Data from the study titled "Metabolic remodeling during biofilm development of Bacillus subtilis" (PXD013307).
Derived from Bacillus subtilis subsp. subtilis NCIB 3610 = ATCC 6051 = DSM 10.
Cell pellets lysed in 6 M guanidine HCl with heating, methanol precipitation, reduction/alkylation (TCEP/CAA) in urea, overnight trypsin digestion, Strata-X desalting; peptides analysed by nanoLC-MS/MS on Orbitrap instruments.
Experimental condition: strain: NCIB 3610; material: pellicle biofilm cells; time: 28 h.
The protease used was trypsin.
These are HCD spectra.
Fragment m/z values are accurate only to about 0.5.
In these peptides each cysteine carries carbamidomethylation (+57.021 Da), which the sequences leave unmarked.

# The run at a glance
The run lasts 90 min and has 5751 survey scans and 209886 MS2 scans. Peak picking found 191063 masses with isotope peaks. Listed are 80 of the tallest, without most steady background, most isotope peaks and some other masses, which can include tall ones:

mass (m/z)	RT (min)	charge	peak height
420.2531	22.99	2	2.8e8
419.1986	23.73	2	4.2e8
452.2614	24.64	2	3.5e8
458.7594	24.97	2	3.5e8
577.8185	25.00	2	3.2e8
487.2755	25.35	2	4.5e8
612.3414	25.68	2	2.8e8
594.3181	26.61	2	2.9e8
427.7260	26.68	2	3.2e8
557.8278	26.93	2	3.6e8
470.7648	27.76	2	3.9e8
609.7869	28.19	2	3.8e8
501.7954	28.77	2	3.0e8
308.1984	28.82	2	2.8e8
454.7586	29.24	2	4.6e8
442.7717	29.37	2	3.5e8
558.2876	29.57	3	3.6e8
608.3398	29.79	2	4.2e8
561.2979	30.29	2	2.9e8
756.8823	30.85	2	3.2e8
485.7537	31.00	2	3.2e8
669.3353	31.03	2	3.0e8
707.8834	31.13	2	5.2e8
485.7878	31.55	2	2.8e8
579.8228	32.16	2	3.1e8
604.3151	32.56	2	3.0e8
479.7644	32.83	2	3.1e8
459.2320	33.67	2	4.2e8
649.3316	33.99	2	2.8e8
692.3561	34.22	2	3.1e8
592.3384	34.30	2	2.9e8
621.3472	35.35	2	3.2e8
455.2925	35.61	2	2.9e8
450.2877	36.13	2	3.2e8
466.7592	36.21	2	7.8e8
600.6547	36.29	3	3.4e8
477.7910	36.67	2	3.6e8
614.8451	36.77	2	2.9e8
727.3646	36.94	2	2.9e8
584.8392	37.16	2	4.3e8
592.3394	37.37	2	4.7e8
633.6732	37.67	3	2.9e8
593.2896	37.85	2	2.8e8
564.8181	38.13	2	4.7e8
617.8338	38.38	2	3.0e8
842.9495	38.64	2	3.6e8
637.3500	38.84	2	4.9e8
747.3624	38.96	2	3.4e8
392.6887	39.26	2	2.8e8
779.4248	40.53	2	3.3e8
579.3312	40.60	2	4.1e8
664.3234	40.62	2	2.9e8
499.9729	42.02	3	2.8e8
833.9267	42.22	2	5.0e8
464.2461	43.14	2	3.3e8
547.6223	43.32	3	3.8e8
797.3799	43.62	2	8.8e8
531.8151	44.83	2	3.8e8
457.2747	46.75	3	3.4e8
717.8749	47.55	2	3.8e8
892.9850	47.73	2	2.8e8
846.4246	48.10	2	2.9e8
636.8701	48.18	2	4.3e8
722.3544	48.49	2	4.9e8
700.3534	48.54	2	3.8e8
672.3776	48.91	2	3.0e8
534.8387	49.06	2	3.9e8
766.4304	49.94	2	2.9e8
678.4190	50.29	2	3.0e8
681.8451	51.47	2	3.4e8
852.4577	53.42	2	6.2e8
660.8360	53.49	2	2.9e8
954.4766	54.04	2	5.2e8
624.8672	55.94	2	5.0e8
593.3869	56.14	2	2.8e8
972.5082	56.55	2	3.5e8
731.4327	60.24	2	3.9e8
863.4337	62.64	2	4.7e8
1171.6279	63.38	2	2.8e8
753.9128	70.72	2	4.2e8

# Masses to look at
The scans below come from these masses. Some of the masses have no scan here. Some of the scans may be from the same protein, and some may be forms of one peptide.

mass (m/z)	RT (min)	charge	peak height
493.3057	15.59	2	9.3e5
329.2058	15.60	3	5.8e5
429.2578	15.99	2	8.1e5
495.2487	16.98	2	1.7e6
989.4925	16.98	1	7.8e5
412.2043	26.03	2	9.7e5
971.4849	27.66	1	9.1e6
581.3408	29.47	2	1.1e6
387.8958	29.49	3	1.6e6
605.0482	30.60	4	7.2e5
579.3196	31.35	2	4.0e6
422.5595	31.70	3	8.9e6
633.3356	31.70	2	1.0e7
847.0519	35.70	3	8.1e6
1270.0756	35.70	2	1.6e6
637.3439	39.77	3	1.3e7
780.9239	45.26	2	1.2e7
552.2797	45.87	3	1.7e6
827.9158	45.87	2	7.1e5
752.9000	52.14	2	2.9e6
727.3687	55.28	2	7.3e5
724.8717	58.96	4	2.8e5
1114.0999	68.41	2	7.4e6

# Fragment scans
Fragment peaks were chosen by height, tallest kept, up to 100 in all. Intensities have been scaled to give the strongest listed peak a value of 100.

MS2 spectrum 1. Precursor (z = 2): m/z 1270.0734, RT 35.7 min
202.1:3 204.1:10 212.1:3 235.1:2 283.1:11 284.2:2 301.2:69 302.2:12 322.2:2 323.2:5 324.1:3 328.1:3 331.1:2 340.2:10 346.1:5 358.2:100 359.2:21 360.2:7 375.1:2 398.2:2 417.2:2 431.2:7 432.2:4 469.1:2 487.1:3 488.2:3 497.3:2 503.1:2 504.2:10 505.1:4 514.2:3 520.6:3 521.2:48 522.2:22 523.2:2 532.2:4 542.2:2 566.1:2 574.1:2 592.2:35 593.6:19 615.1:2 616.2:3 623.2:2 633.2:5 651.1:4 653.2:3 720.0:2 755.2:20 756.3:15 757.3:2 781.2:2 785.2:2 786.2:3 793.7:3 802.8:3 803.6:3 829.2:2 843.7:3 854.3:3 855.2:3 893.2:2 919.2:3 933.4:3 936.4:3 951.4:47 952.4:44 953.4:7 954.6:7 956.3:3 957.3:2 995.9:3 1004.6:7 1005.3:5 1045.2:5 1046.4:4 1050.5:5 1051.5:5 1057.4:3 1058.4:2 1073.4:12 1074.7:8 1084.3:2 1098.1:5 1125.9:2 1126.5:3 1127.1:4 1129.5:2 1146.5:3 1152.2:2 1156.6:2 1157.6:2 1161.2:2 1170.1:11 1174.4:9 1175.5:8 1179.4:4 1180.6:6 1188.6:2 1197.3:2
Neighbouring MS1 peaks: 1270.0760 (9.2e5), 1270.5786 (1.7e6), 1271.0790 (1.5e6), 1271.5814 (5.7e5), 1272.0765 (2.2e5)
Candidates, best first: {"SNSGWTSTDHTGEEVPVYAYGPGK": "99%"}
From: Alkaline phosphatase 4 (phoA, P19406)
Marked peaks: 202.1 is b2; 204.1 is y2; 283.1 is y3-18; 301.2 is y3; 328.1 is b4-18; 340.2 is y4-18; 346.1 is b4; 358.2 is y4; 359.2 is y4 M+1; 504.2 is a5 or y5-17; 514.2 is b5-18; 521.2 is y5; 522.2 is y5 M+1; 532.2 is b5; 592.2 is y6; 615.1 is b6-18; 616.2 is b6-17; 633.2 is b6; 755.2 is y7; 854.3 is y8; 919.2 is b9-17; 936.4 is b9; 951.4 is y9; 1050.5 is y10; 1073.4 is b10; 1146.5 is a11; 1174.4 is b11; 1175.5 is b11 M+1

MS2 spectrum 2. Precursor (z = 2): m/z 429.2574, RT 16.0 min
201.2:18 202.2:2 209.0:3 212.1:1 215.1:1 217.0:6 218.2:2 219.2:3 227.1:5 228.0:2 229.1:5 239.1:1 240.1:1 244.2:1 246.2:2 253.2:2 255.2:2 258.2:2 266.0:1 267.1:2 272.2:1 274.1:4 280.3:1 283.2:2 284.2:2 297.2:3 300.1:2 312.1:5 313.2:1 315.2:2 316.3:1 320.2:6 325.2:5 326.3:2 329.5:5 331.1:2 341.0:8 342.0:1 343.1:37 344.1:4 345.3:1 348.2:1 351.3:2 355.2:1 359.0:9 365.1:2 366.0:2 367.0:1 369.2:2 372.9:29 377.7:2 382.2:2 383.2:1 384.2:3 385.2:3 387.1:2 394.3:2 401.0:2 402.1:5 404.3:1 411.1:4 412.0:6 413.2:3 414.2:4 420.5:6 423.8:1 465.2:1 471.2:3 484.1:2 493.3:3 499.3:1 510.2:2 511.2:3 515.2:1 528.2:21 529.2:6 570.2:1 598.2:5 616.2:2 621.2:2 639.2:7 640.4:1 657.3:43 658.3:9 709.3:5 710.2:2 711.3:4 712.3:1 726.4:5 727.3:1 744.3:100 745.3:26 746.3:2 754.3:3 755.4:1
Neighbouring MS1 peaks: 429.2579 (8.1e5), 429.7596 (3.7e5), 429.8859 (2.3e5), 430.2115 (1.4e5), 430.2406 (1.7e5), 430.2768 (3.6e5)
Candidates, best first: {"ISEGKPVK": "99%"}
From: Alkaline phosphatase 4 (phoA, P19406)
Marked peaks: 201.2 is b2; 229.1 is y2-17; 312.1 is b3-18; 325.2 is y3-18; 343.1 is y3; 359.0 is a4; 372.9 is y7^2; 471.2 is y4; 511.2 is y5-17; 528.2 is y5; 529.2 is y5 M+1; 639.2 is y6-18; 640.4 is y6-18 M+1; 657.3 is y6; 658.3 is y6 M+1; 711.3 is b7; 712.3 is b7 M+1; 744.3 is y7; 745.3 is y7 M+1

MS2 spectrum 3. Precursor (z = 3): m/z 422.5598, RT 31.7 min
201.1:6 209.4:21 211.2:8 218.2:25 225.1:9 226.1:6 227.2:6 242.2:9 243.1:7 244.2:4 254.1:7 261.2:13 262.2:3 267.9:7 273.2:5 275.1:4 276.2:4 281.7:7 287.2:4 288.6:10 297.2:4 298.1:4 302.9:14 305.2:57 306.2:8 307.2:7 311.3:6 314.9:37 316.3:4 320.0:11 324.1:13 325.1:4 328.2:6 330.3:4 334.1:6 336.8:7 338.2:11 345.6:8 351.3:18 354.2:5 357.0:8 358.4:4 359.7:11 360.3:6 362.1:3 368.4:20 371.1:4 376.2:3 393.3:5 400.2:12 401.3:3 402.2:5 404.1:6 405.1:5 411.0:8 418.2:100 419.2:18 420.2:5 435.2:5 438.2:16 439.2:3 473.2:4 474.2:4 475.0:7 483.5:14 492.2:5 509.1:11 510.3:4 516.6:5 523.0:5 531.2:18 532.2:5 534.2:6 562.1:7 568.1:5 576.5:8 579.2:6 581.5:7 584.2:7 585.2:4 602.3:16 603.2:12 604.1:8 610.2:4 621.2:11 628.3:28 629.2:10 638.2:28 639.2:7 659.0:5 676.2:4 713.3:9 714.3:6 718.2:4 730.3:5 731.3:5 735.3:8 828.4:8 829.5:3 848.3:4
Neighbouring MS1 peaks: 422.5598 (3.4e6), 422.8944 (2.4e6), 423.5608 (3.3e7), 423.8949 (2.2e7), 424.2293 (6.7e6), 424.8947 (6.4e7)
Candidates, best first: {"NWHAEPILSAK": "99%"}
From: Alkaline phosphatase 4 (phoA, P19406)
Marked peaks: 218.2 is y2; 305.2 is y3; 314.9 is y6^2; 320.0 is b5^2; 368.4 is b6^2; 400.2 is y4-18; 401.3 is y4-18 M+1; 418.2 is y4; 419.2 is y4 M+1; 438.2 is b3; 439.2 is b3 M+1; 483.5 is y9^2; 509.1 is b4; 510.3 is b4 M+1; 531.2 is y5; 532.2 is y5 M+1; 628.3 is y6; 629.2 is y6 M+1; 638.2 is b5; 639.2 is b5 M+1; 735.3 is b6; 828.4 is y8; 829.5 is y8 M+1; 848.3 is b7

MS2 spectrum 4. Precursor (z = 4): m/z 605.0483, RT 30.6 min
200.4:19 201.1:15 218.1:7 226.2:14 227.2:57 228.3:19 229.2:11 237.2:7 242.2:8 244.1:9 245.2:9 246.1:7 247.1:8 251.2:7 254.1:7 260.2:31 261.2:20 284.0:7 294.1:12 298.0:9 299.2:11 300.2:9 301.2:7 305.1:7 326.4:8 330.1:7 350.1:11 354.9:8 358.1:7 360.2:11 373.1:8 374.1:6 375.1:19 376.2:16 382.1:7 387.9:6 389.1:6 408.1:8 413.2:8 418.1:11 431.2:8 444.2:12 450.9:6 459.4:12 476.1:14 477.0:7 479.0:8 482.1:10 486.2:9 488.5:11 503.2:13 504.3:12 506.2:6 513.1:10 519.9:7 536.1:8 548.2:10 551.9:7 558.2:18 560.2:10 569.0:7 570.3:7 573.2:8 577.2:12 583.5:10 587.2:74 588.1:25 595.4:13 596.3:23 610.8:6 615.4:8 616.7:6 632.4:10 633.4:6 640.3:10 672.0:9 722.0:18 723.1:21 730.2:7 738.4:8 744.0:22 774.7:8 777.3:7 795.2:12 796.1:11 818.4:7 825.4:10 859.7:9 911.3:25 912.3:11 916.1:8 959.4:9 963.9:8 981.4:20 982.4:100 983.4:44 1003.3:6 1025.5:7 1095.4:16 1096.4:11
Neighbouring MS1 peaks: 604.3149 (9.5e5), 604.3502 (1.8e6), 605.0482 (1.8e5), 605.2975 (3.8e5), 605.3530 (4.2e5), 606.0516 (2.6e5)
Candidates, best first: {"GIQNSSIEQIRNDHETETAFK": "99%"}
From: Biofilm-forming protein (BSU_18596, L8E9J0)
Marked peaks: 294.1 is y2; 299.2 is b3; 413.2 is b4; 587.2 is b6; 588.1 is b6 M+1; 595.4 is y5; 596.3 is y10^2; 640.3 is y16^3; 795.2 is y13^2; 825.4 is y7; 859.7 is y14^2; 916.1 is y15^2; 959.4 is y16^2; 1003.3 is y17^2

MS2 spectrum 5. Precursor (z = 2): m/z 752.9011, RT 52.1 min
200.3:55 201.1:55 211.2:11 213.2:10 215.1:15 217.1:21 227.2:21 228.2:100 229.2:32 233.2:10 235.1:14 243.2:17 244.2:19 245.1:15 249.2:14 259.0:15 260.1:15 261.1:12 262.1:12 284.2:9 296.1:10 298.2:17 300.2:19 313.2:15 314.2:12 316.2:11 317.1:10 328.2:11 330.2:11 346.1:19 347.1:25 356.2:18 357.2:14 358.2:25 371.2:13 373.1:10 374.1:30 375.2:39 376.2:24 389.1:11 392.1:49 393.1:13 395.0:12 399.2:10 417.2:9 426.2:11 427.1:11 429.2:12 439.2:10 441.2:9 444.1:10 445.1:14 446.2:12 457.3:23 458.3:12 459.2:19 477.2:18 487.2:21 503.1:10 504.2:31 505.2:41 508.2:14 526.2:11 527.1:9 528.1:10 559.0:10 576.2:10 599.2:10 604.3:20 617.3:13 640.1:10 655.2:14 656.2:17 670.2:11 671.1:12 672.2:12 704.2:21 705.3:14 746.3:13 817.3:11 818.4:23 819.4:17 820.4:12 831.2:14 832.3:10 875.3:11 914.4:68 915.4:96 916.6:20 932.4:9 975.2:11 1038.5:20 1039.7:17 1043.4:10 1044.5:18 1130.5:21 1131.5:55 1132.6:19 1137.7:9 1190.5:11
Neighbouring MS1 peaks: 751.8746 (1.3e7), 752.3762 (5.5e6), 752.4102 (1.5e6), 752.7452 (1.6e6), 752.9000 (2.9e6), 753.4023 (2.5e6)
Candidates, best first: {"NIFSEPLSIDEIK": "99%"}
From: Global transcriptional regulator Spx (spx, O31602)
Marked peaks: 228.2 is b2; 260.1 is y2; 347.1 is a3; 358.2 is b3-17; 371.2 is y3-18; 375.2 is b3; 389.1 is y3; 444.1 is b4-18; 445.1 is b4-17; 487.2 is y4-17; 504.2 is y4; 599.2 is y5-18; 617.3 is y5; 670.2 is b6-18; 704.2 is y6; 817.3 is y7; 914.4 is y8; 1043.4 is y9; 1130.5 is y10

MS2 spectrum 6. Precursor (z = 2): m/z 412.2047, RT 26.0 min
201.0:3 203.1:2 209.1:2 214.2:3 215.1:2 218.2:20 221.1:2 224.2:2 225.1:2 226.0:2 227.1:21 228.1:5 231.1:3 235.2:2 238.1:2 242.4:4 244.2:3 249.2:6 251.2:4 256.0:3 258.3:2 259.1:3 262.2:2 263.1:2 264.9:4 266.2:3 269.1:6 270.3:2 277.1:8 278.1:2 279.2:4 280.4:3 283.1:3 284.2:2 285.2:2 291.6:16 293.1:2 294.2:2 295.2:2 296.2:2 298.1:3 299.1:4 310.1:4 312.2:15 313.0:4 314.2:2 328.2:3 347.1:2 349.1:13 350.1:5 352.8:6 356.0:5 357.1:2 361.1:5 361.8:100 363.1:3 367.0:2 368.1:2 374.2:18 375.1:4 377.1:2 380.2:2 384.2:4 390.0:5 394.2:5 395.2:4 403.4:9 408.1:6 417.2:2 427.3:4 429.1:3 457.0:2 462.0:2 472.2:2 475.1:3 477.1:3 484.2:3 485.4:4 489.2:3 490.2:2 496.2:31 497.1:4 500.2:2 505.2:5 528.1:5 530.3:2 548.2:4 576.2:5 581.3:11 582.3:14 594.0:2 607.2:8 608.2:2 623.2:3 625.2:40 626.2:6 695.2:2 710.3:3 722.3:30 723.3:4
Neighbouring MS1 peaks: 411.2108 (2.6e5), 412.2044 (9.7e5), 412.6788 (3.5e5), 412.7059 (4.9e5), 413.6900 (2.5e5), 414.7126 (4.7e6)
Candidates, best first: {"TPEFMAK": "99%"}
From: Alkaline phosphatase 4 (phoA, P19406)
Marked peaks: 218.2 is y2; 310.1 is b3-18; 328.2 is b3; 349.1 is y3; 350.1 is y3 M+1; 361.8 is y6^2; 403.4 is precursor-18^2; 496.2 is y4; 497.1 is y4 M+1; 607.2 is y5-18; 625.2 is y5; 626.2 is y5 M+1; 722.3 is y6; 723.3 is y6 M+1

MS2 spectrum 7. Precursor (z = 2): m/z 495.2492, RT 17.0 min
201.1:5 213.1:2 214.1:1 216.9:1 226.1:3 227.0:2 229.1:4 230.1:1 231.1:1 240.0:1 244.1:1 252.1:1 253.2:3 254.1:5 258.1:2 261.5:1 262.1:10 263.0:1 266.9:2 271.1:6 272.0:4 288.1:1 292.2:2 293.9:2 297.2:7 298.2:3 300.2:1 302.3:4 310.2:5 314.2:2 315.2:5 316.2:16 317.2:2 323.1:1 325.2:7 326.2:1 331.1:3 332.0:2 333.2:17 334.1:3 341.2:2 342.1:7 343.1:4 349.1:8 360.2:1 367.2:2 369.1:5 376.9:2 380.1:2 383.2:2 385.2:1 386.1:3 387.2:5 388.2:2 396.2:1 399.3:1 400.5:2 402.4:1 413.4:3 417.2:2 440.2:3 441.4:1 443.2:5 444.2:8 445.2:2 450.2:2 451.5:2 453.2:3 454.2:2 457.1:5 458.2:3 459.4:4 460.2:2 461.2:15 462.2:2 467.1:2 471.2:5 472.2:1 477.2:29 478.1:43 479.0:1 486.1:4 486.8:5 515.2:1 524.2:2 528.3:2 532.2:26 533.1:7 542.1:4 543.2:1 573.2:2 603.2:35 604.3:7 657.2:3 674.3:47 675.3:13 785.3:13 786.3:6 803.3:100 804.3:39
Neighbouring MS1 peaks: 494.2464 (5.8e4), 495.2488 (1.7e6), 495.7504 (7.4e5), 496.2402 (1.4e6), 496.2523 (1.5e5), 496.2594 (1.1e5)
Candidates, best first: {"SVEAAAQADK": "99%"}
From: Alkaline phosphatase 4 (phoA, P19406)
Marked peaks: 262.1 is y2; 315.2 is y3-18; 316.2 is b3; 333.2 is y3; 369.1 is b4-18; 387.2 is b4; 388.2 is b4 M+1; 440.2 is b5-18; 444.2 is y4-17; 445.2 is y4-17 M+1; 461.2 is y4; 462.2 is y4 M+1; 532.2 is y5; 533.1 is y5 M+1; 603.2 is y6; 604.3 is y6 M+1; 674.3 is y7; 675.3 is y7 M+1; 785.3 is y8-18; 803.3 is y8; 804.3 is y8 M+1

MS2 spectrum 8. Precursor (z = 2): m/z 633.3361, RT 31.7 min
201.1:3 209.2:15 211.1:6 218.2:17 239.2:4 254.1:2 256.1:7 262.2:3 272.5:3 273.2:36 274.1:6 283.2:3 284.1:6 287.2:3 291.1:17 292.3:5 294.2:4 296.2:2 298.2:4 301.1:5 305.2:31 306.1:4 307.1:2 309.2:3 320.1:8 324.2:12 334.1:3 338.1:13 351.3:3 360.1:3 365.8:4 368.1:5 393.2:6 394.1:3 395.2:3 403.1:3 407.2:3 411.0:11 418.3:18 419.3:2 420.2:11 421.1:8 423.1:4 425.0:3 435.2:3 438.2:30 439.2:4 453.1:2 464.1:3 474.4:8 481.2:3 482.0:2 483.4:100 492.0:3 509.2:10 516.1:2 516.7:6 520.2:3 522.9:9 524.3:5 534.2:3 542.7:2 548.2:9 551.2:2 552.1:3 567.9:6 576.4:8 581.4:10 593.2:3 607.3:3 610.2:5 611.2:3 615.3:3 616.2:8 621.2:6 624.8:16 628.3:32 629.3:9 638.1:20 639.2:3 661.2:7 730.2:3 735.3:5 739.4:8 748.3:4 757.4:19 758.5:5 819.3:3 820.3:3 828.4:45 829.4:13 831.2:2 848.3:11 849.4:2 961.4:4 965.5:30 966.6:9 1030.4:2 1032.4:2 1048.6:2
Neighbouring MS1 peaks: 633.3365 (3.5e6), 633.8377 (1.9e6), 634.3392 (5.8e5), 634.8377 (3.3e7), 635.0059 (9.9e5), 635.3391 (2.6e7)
Same neutral mass as scan 3, in a different charge state and at about the same time. The peaks in common include scan 3's b6, b7, y2, y3, y4, y6, y8 and y9^2.
Candidates, best first: {"NWHAEPILSAK": "99%"}
From: Alkaline phosphatase 4 (phoA, P19406)
Marked peaks: 218.2 is y2; 273.2 is a2; 283.2 is b2-18; 284.1 is b2-17; 301.1 is b2; 305.2 is y3; 418.3 is y4; 419.3 is y4 M+1; 420.2 is b3-18; 438.2 is b3; 439.2 is b3 M+1; 474.4 is y9-18^2; 483.4 is y9^2; 492.0 is b4-17; 509.2 is b4; 576.4 is y10^2; 621.2 is b5-17; 628.3 is y6; 629.3 is y6 M+1; 638.1 is b5; 639.2 is b5 M+1; 735.3 is b6; 739.4 is y7-18; 757.4 is y7; 758.5 is y7 M+1; 828.4 is y8; 829.4 is y8 M+1; 848.3 is b7; 849.4 is b7 M+1; 961.4 is b8; 965.5 is y9; 966.6 is y9 M+1; 1030.4 is b9-18

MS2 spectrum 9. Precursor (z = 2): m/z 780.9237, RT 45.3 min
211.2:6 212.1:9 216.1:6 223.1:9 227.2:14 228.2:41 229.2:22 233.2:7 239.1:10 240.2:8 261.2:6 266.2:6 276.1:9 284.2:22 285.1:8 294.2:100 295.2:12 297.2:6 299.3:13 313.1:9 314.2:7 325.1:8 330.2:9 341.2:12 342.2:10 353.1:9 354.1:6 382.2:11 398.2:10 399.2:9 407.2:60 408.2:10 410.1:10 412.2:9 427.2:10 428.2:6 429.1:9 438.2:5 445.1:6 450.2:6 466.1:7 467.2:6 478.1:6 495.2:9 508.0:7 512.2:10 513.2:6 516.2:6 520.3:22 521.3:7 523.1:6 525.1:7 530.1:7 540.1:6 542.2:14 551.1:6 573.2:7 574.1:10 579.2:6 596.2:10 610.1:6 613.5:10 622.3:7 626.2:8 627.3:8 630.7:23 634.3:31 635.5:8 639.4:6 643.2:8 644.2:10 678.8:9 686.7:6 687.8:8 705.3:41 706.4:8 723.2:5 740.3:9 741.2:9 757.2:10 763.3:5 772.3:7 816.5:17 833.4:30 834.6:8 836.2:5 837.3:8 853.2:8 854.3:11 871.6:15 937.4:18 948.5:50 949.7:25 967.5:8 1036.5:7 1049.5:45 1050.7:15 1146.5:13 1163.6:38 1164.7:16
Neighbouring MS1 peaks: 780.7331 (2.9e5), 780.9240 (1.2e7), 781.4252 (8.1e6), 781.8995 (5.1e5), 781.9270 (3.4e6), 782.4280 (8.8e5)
Candidates, best first: {"GLINNTDQANIIFK": "99%"}
From: Alkaline phosphatase 4 (phoA, P19406)
Marked peaks: 266.2 is b3-18; 276.1 is y2-18; 284.2 is b3; 294.2 is y2; 398.2 is b4; 407.2 is y3; 408.2 is y3 M+1; 495.2 is b5-17; 512.2 is b5; 520.3 is y4; 521.3 is y4 M+1; 596.2 is b6-17; 634.3 is y5; 635.5 is y5 M+1; 639.4 is y11^2; 705.3 is y6; 706.4 is y6 M+1; 833.4 is y7; 948.5 is y8; 1049.5 is y9; 1050.7 is y9 M+1; 1146.5 is y10-17; 1163.6 is y10; 1164.7 is y10 M+1

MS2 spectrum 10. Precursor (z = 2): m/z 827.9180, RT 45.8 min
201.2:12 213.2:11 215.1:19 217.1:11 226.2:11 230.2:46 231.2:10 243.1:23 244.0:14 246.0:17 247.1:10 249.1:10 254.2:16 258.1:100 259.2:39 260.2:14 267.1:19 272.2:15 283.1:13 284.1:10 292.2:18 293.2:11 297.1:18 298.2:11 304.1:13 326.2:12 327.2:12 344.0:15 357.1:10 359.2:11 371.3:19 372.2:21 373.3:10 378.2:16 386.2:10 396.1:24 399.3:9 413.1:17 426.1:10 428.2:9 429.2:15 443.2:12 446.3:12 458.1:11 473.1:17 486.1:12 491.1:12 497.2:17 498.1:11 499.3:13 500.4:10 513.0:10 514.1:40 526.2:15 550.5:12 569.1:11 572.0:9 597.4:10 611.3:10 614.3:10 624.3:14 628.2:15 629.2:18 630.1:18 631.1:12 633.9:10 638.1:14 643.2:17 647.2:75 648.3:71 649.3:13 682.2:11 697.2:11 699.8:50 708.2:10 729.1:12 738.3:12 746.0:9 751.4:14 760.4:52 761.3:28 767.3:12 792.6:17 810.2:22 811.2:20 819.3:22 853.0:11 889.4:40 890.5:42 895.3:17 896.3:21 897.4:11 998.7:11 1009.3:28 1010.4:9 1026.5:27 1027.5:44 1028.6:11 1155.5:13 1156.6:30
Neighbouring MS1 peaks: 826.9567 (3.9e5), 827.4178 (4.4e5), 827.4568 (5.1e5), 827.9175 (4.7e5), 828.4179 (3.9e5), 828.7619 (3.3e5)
Candidates, best first: {"AWLEEHEIPFVER": "99%"}
From: Global transcriptional regulator Spx (spx, O31602)
Marked peaks: 230.2 is a2; 258.1 is b2; 304.1 is y2; 371.3 is b3; 514.1 is y8^2; 611.3 is b5-18; 629.2 is b5; 647.2 is y5; 699.8 is y11^2; 760.4 is y6; 761.3 is y6 M+1; 889.4 is y7; 895.3 is b7; 1026.5 is y8; 1155.5 is y9

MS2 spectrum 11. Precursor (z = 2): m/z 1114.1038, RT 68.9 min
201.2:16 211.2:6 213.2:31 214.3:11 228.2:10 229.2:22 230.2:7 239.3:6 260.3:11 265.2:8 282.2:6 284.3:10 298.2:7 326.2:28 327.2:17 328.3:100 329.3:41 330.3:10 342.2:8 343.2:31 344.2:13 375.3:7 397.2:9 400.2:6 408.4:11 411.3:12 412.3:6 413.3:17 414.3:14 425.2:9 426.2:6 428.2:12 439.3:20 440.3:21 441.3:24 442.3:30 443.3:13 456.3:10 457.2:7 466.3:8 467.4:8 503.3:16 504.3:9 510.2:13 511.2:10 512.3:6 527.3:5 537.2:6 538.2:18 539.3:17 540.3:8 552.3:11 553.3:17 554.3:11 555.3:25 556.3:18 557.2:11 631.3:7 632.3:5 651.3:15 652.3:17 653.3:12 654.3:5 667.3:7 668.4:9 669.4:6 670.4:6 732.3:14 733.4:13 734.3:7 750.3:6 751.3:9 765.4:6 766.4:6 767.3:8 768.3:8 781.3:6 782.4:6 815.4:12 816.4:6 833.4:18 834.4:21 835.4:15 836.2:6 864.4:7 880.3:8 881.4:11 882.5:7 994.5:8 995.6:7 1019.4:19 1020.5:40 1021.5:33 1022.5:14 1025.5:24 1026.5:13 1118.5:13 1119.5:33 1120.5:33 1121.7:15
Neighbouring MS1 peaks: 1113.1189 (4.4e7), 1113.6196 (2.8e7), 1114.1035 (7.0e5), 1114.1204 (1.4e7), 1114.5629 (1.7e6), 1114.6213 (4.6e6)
Candidates, best first: no reliable match

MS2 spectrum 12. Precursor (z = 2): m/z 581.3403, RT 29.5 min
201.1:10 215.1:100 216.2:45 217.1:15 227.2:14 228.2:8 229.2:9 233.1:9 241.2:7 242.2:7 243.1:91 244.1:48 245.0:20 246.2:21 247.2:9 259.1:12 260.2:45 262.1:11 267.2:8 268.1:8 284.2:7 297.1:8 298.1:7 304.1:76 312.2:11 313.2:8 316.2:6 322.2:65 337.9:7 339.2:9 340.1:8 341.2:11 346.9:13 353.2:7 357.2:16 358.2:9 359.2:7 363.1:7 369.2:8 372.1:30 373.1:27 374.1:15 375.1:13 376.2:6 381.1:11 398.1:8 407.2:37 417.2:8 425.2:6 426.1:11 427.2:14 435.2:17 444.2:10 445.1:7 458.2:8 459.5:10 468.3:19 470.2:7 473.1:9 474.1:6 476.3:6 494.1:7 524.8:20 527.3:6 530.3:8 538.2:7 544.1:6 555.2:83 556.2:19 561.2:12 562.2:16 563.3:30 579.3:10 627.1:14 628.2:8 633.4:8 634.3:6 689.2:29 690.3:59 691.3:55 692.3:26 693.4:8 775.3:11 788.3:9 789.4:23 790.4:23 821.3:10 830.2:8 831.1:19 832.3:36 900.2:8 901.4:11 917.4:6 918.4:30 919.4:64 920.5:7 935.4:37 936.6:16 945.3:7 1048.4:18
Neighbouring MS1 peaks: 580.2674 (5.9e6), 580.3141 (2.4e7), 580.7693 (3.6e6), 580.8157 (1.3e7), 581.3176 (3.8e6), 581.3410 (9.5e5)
Candidates, best first: {"LINEHPGLLR": "99%"}
From: Global transcriptional regulator Spx (spx, O31602)
Marked peaks: 227.2 is b2; 304.1 is b5^2; 341.2 is b3; 458.2 is y4; 468.3 is y8^2; 470.2 is b4; 524.8 is y9^2; 538.2 is y5-17; 555.2 is y5; 556.2 is y5 M+1; 821.3 is y7; 917.4 is y8-18; 918.4 is y8-17; 935.4 is y8; 936.6 is y8 M+1; 1048.4 is y9

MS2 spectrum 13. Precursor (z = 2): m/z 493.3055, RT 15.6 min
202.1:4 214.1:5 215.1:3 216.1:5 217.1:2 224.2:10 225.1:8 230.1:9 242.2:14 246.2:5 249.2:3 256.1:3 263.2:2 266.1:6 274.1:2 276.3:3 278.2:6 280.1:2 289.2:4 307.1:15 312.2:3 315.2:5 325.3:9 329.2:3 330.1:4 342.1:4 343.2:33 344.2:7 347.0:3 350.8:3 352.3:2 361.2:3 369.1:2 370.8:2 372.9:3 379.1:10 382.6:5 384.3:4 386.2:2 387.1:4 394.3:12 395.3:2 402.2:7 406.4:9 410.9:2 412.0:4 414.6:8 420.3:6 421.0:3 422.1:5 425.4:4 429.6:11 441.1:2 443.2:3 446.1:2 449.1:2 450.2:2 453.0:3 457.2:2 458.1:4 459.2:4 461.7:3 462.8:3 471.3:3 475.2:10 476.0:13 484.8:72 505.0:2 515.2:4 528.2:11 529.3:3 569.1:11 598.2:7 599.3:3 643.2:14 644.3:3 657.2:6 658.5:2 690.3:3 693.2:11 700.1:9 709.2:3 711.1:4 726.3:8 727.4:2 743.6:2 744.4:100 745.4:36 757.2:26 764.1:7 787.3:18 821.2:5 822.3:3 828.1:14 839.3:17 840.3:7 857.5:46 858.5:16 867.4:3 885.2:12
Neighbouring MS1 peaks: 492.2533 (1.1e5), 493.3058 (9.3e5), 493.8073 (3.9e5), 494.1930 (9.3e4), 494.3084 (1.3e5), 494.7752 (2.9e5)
Compared with scan 2, the neutral mass is about 128.10 Da heavier. Recurring here: scan 2's y3, y4, y5 and y7. Shifted by that mass: scan 2's b2 to 329.2 (b3 here).
Candidates, best first: {"KISEGKPVK": "99%"}
From: Alkaline phosphatase 4 (phoA, P19406)
Marked peaks: 214.1 is a2; 224.2 is b2-18; 242.2 is b2; 246.2 is y2; 312.2 is b3-17; 325.3 is y3-18; 329.2 is b3; 343.2 is y3; 471.3 is y4; 515.2 is b5; 528.2 is y5; 529.3 is y5 M+1; 643.2 is b6; 644.3 is b6 M+1; 744.4 is y7; 745.4 is y7 M+1; 857.5 is y8; 858.5 is y8 M+1

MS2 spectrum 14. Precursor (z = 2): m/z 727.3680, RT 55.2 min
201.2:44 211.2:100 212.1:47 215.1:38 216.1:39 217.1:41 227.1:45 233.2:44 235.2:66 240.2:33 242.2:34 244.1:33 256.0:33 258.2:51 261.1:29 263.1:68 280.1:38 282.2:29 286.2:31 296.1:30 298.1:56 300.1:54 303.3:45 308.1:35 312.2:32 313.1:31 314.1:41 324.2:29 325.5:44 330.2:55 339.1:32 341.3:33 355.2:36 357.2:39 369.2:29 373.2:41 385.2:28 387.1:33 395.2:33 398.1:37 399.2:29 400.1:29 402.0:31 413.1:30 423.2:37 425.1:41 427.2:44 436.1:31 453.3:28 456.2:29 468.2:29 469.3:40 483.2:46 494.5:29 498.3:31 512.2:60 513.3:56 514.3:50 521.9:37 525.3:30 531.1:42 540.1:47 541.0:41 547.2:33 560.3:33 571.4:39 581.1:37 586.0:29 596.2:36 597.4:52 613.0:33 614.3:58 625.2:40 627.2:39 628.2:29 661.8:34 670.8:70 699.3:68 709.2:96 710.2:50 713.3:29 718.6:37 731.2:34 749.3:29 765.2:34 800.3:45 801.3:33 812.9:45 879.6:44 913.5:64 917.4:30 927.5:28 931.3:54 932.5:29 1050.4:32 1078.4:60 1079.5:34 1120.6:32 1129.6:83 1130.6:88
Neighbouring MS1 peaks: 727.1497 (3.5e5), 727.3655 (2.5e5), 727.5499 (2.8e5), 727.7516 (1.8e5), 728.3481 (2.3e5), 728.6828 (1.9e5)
Candidates, best first: unknown

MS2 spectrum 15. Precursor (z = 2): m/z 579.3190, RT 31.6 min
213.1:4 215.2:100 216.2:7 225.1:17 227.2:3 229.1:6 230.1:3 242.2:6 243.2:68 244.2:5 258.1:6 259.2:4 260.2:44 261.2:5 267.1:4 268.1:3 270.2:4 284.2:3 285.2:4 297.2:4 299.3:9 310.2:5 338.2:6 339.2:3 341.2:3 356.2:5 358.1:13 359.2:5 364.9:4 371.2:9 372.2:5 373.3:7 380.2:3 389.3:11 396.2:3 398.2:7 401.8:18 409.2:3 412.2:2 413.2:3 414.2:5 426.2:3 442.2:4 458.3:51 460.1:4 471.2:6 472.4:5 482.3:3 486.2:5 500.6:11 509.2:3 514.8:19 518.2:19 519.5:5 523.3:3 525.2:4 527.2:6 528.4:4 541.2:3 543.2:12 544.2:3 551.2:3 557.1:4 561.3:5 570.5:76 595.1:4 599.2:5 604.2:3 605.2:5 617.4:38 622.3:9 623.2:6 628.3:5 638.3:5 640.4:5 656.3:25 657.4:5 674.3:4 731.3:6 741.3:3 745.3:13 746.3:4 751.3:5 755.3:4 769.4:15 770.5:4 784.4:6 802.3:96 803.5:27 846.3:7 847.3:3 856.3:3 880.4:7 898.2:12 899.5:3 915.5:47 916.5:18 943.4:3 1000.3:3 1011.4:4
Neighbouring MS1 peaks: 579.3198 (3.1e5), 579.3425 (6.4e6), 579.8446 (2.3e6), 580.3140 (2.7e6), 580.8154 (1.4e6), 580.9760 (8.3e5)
Candidates, best first: {"RLQQNEELK": "60%"}
From: Uncharacterized protein (P5658_20570, A0AC61Z221), if the peptide is right
Marked peaks: 243.2 is y2-17; 260.2 is y2; 270.2 is b2; 371.2 is y3-18; 380.2 is b3-18; 389.3 is y3; 398.2 is b3; 509.2 is b4-17; 518.2 is y4; 570.5 is precursor-18^2; 622.3 is b5-18; 640.4 is b5; 769.4 is b6; 770.5 is b6 M+1; 880.4 is b7-18

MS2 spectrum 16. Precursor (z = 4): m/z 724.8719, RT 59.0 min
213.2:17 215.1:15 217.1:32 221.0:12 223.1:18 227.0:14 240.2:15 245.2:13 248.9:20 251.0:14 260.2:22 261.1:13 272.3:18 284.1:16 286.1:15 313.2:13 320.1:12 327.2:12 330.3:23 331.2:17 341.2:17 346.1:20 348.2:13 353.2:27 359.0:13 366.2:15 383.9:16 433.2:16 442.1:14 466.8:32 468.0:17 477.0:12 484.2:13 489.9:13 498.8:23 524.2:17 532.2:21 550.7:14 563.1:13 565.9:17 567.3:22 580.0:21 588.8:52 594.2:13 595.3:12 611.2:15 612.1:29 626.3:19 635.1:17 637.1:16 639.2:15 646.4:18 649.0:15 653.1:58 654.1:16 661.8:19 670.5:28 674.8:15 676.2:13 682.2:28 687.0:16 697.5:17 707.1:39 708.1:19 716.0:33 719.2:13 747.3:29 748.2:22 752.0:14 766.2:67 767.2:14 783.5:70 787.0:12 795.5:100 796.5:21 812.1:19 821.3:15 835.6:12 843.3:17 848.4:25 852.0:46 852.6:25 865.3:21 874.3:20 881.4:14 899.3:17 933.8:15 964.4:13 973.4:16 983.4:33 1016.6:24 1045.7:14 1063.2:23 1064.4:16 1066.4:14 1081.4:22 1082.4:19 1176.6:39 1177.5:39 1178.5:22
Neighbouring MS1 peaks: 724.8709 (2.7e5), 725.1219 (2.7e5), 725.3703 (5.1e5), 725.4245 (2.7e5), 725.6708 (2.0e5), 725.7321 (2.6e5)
Candidates, best first: {"EHEEQIVSEILSYYPFHIDHVALK": "99%"}
From: Spore coat protein S (cotS, P46914)
Marked peaks: 260.2 is y2; 327.2 is b5^2; 433.2 is b7^2; 466.8 is y8^2; 567.3 is y5; 653.1 is b5; 654.1 is b5 M+1; 682.2 is y6; 752.0 is y12^2; 766.2 is b6; 767.2 is b6 M+1; 795.5 is y7 or y13^2; 852.0 is y14^2; 865.3 is b7; 983.4 is b16^2; 1016.6 is y17^2; 1081.4 is b9; 1082.4 is b9 M+1; 1176.6 is y10

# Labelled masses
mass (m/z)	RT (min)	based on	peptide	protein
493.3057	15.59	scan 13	KISEGKPVK	phoA
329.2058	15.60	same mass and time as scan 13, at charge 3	KISEGKPVK	phoA
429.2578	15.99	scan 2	ISEGKPVK	phoA
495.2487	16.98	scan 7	SVEAAAQADK	phoA
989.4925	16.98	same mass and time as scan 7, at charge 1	SVEAAAQADK	phoA
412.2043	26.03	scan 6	TPEFMAK	phoA
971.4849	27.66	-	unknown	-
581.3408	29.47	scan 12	LINEHPGLLR	spx
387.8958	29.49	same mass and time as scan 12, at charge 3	LINEHPGLLR	spx
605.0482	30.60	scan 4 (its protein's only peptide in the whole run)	GIQNSSIEQIRNDHETETAFK	Biofilm-forming protein (L8E9J0) (rests on one peptide)
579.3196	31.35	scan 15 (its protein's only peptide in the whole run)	RLQQNEELK (uncertain)	Uncharacterized protein (A0AC61Z221), if the peptide is right (rests on one peptide)
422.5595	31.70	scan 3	NWHAEPILSAK	phoA
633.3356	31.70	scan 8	NWHAEPILSAK	phoA
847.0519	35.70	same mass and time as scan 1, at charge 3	SNSGWTSTDHTGEEVPVYAYGPGK	phoA
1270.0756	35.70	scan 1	SNSGWTSTDHTGEEVPVYAYGPGK	phoA
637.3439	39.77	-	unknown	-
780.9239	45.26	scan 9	GLINNTDQANIIFK	phoA
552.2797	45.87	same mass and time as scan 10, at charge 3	AWLEEHEIPFVER	spx
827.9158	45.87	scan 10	AWLEEHEIPFVER	spx
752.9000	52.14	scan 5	NIFSEPLSIDEIK	spx
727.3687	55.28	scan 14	unknown	-
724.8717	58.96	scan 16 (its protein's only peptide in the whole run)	EHEEQIVSEILSYYPFHIDHVALK	cotS (rests on one peptide)
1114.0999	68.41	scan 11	unknown	-

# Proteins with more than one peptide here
- Scans 1, 2, 3, 6, 7, 8, 9 and 13: 7 peptides of Alkaline phosphatase 4 (phoA, P19406). These scans cover residues 344-354, 356-371, 389-398, 414-437 and 442-455 of its 461 residues.
- Scans 5, 10 and 12: 3 peptides of Global transcriptional regulator Spx (spx, O31602). These scans cover residues 18-43 and 82-91 of its 131 residues.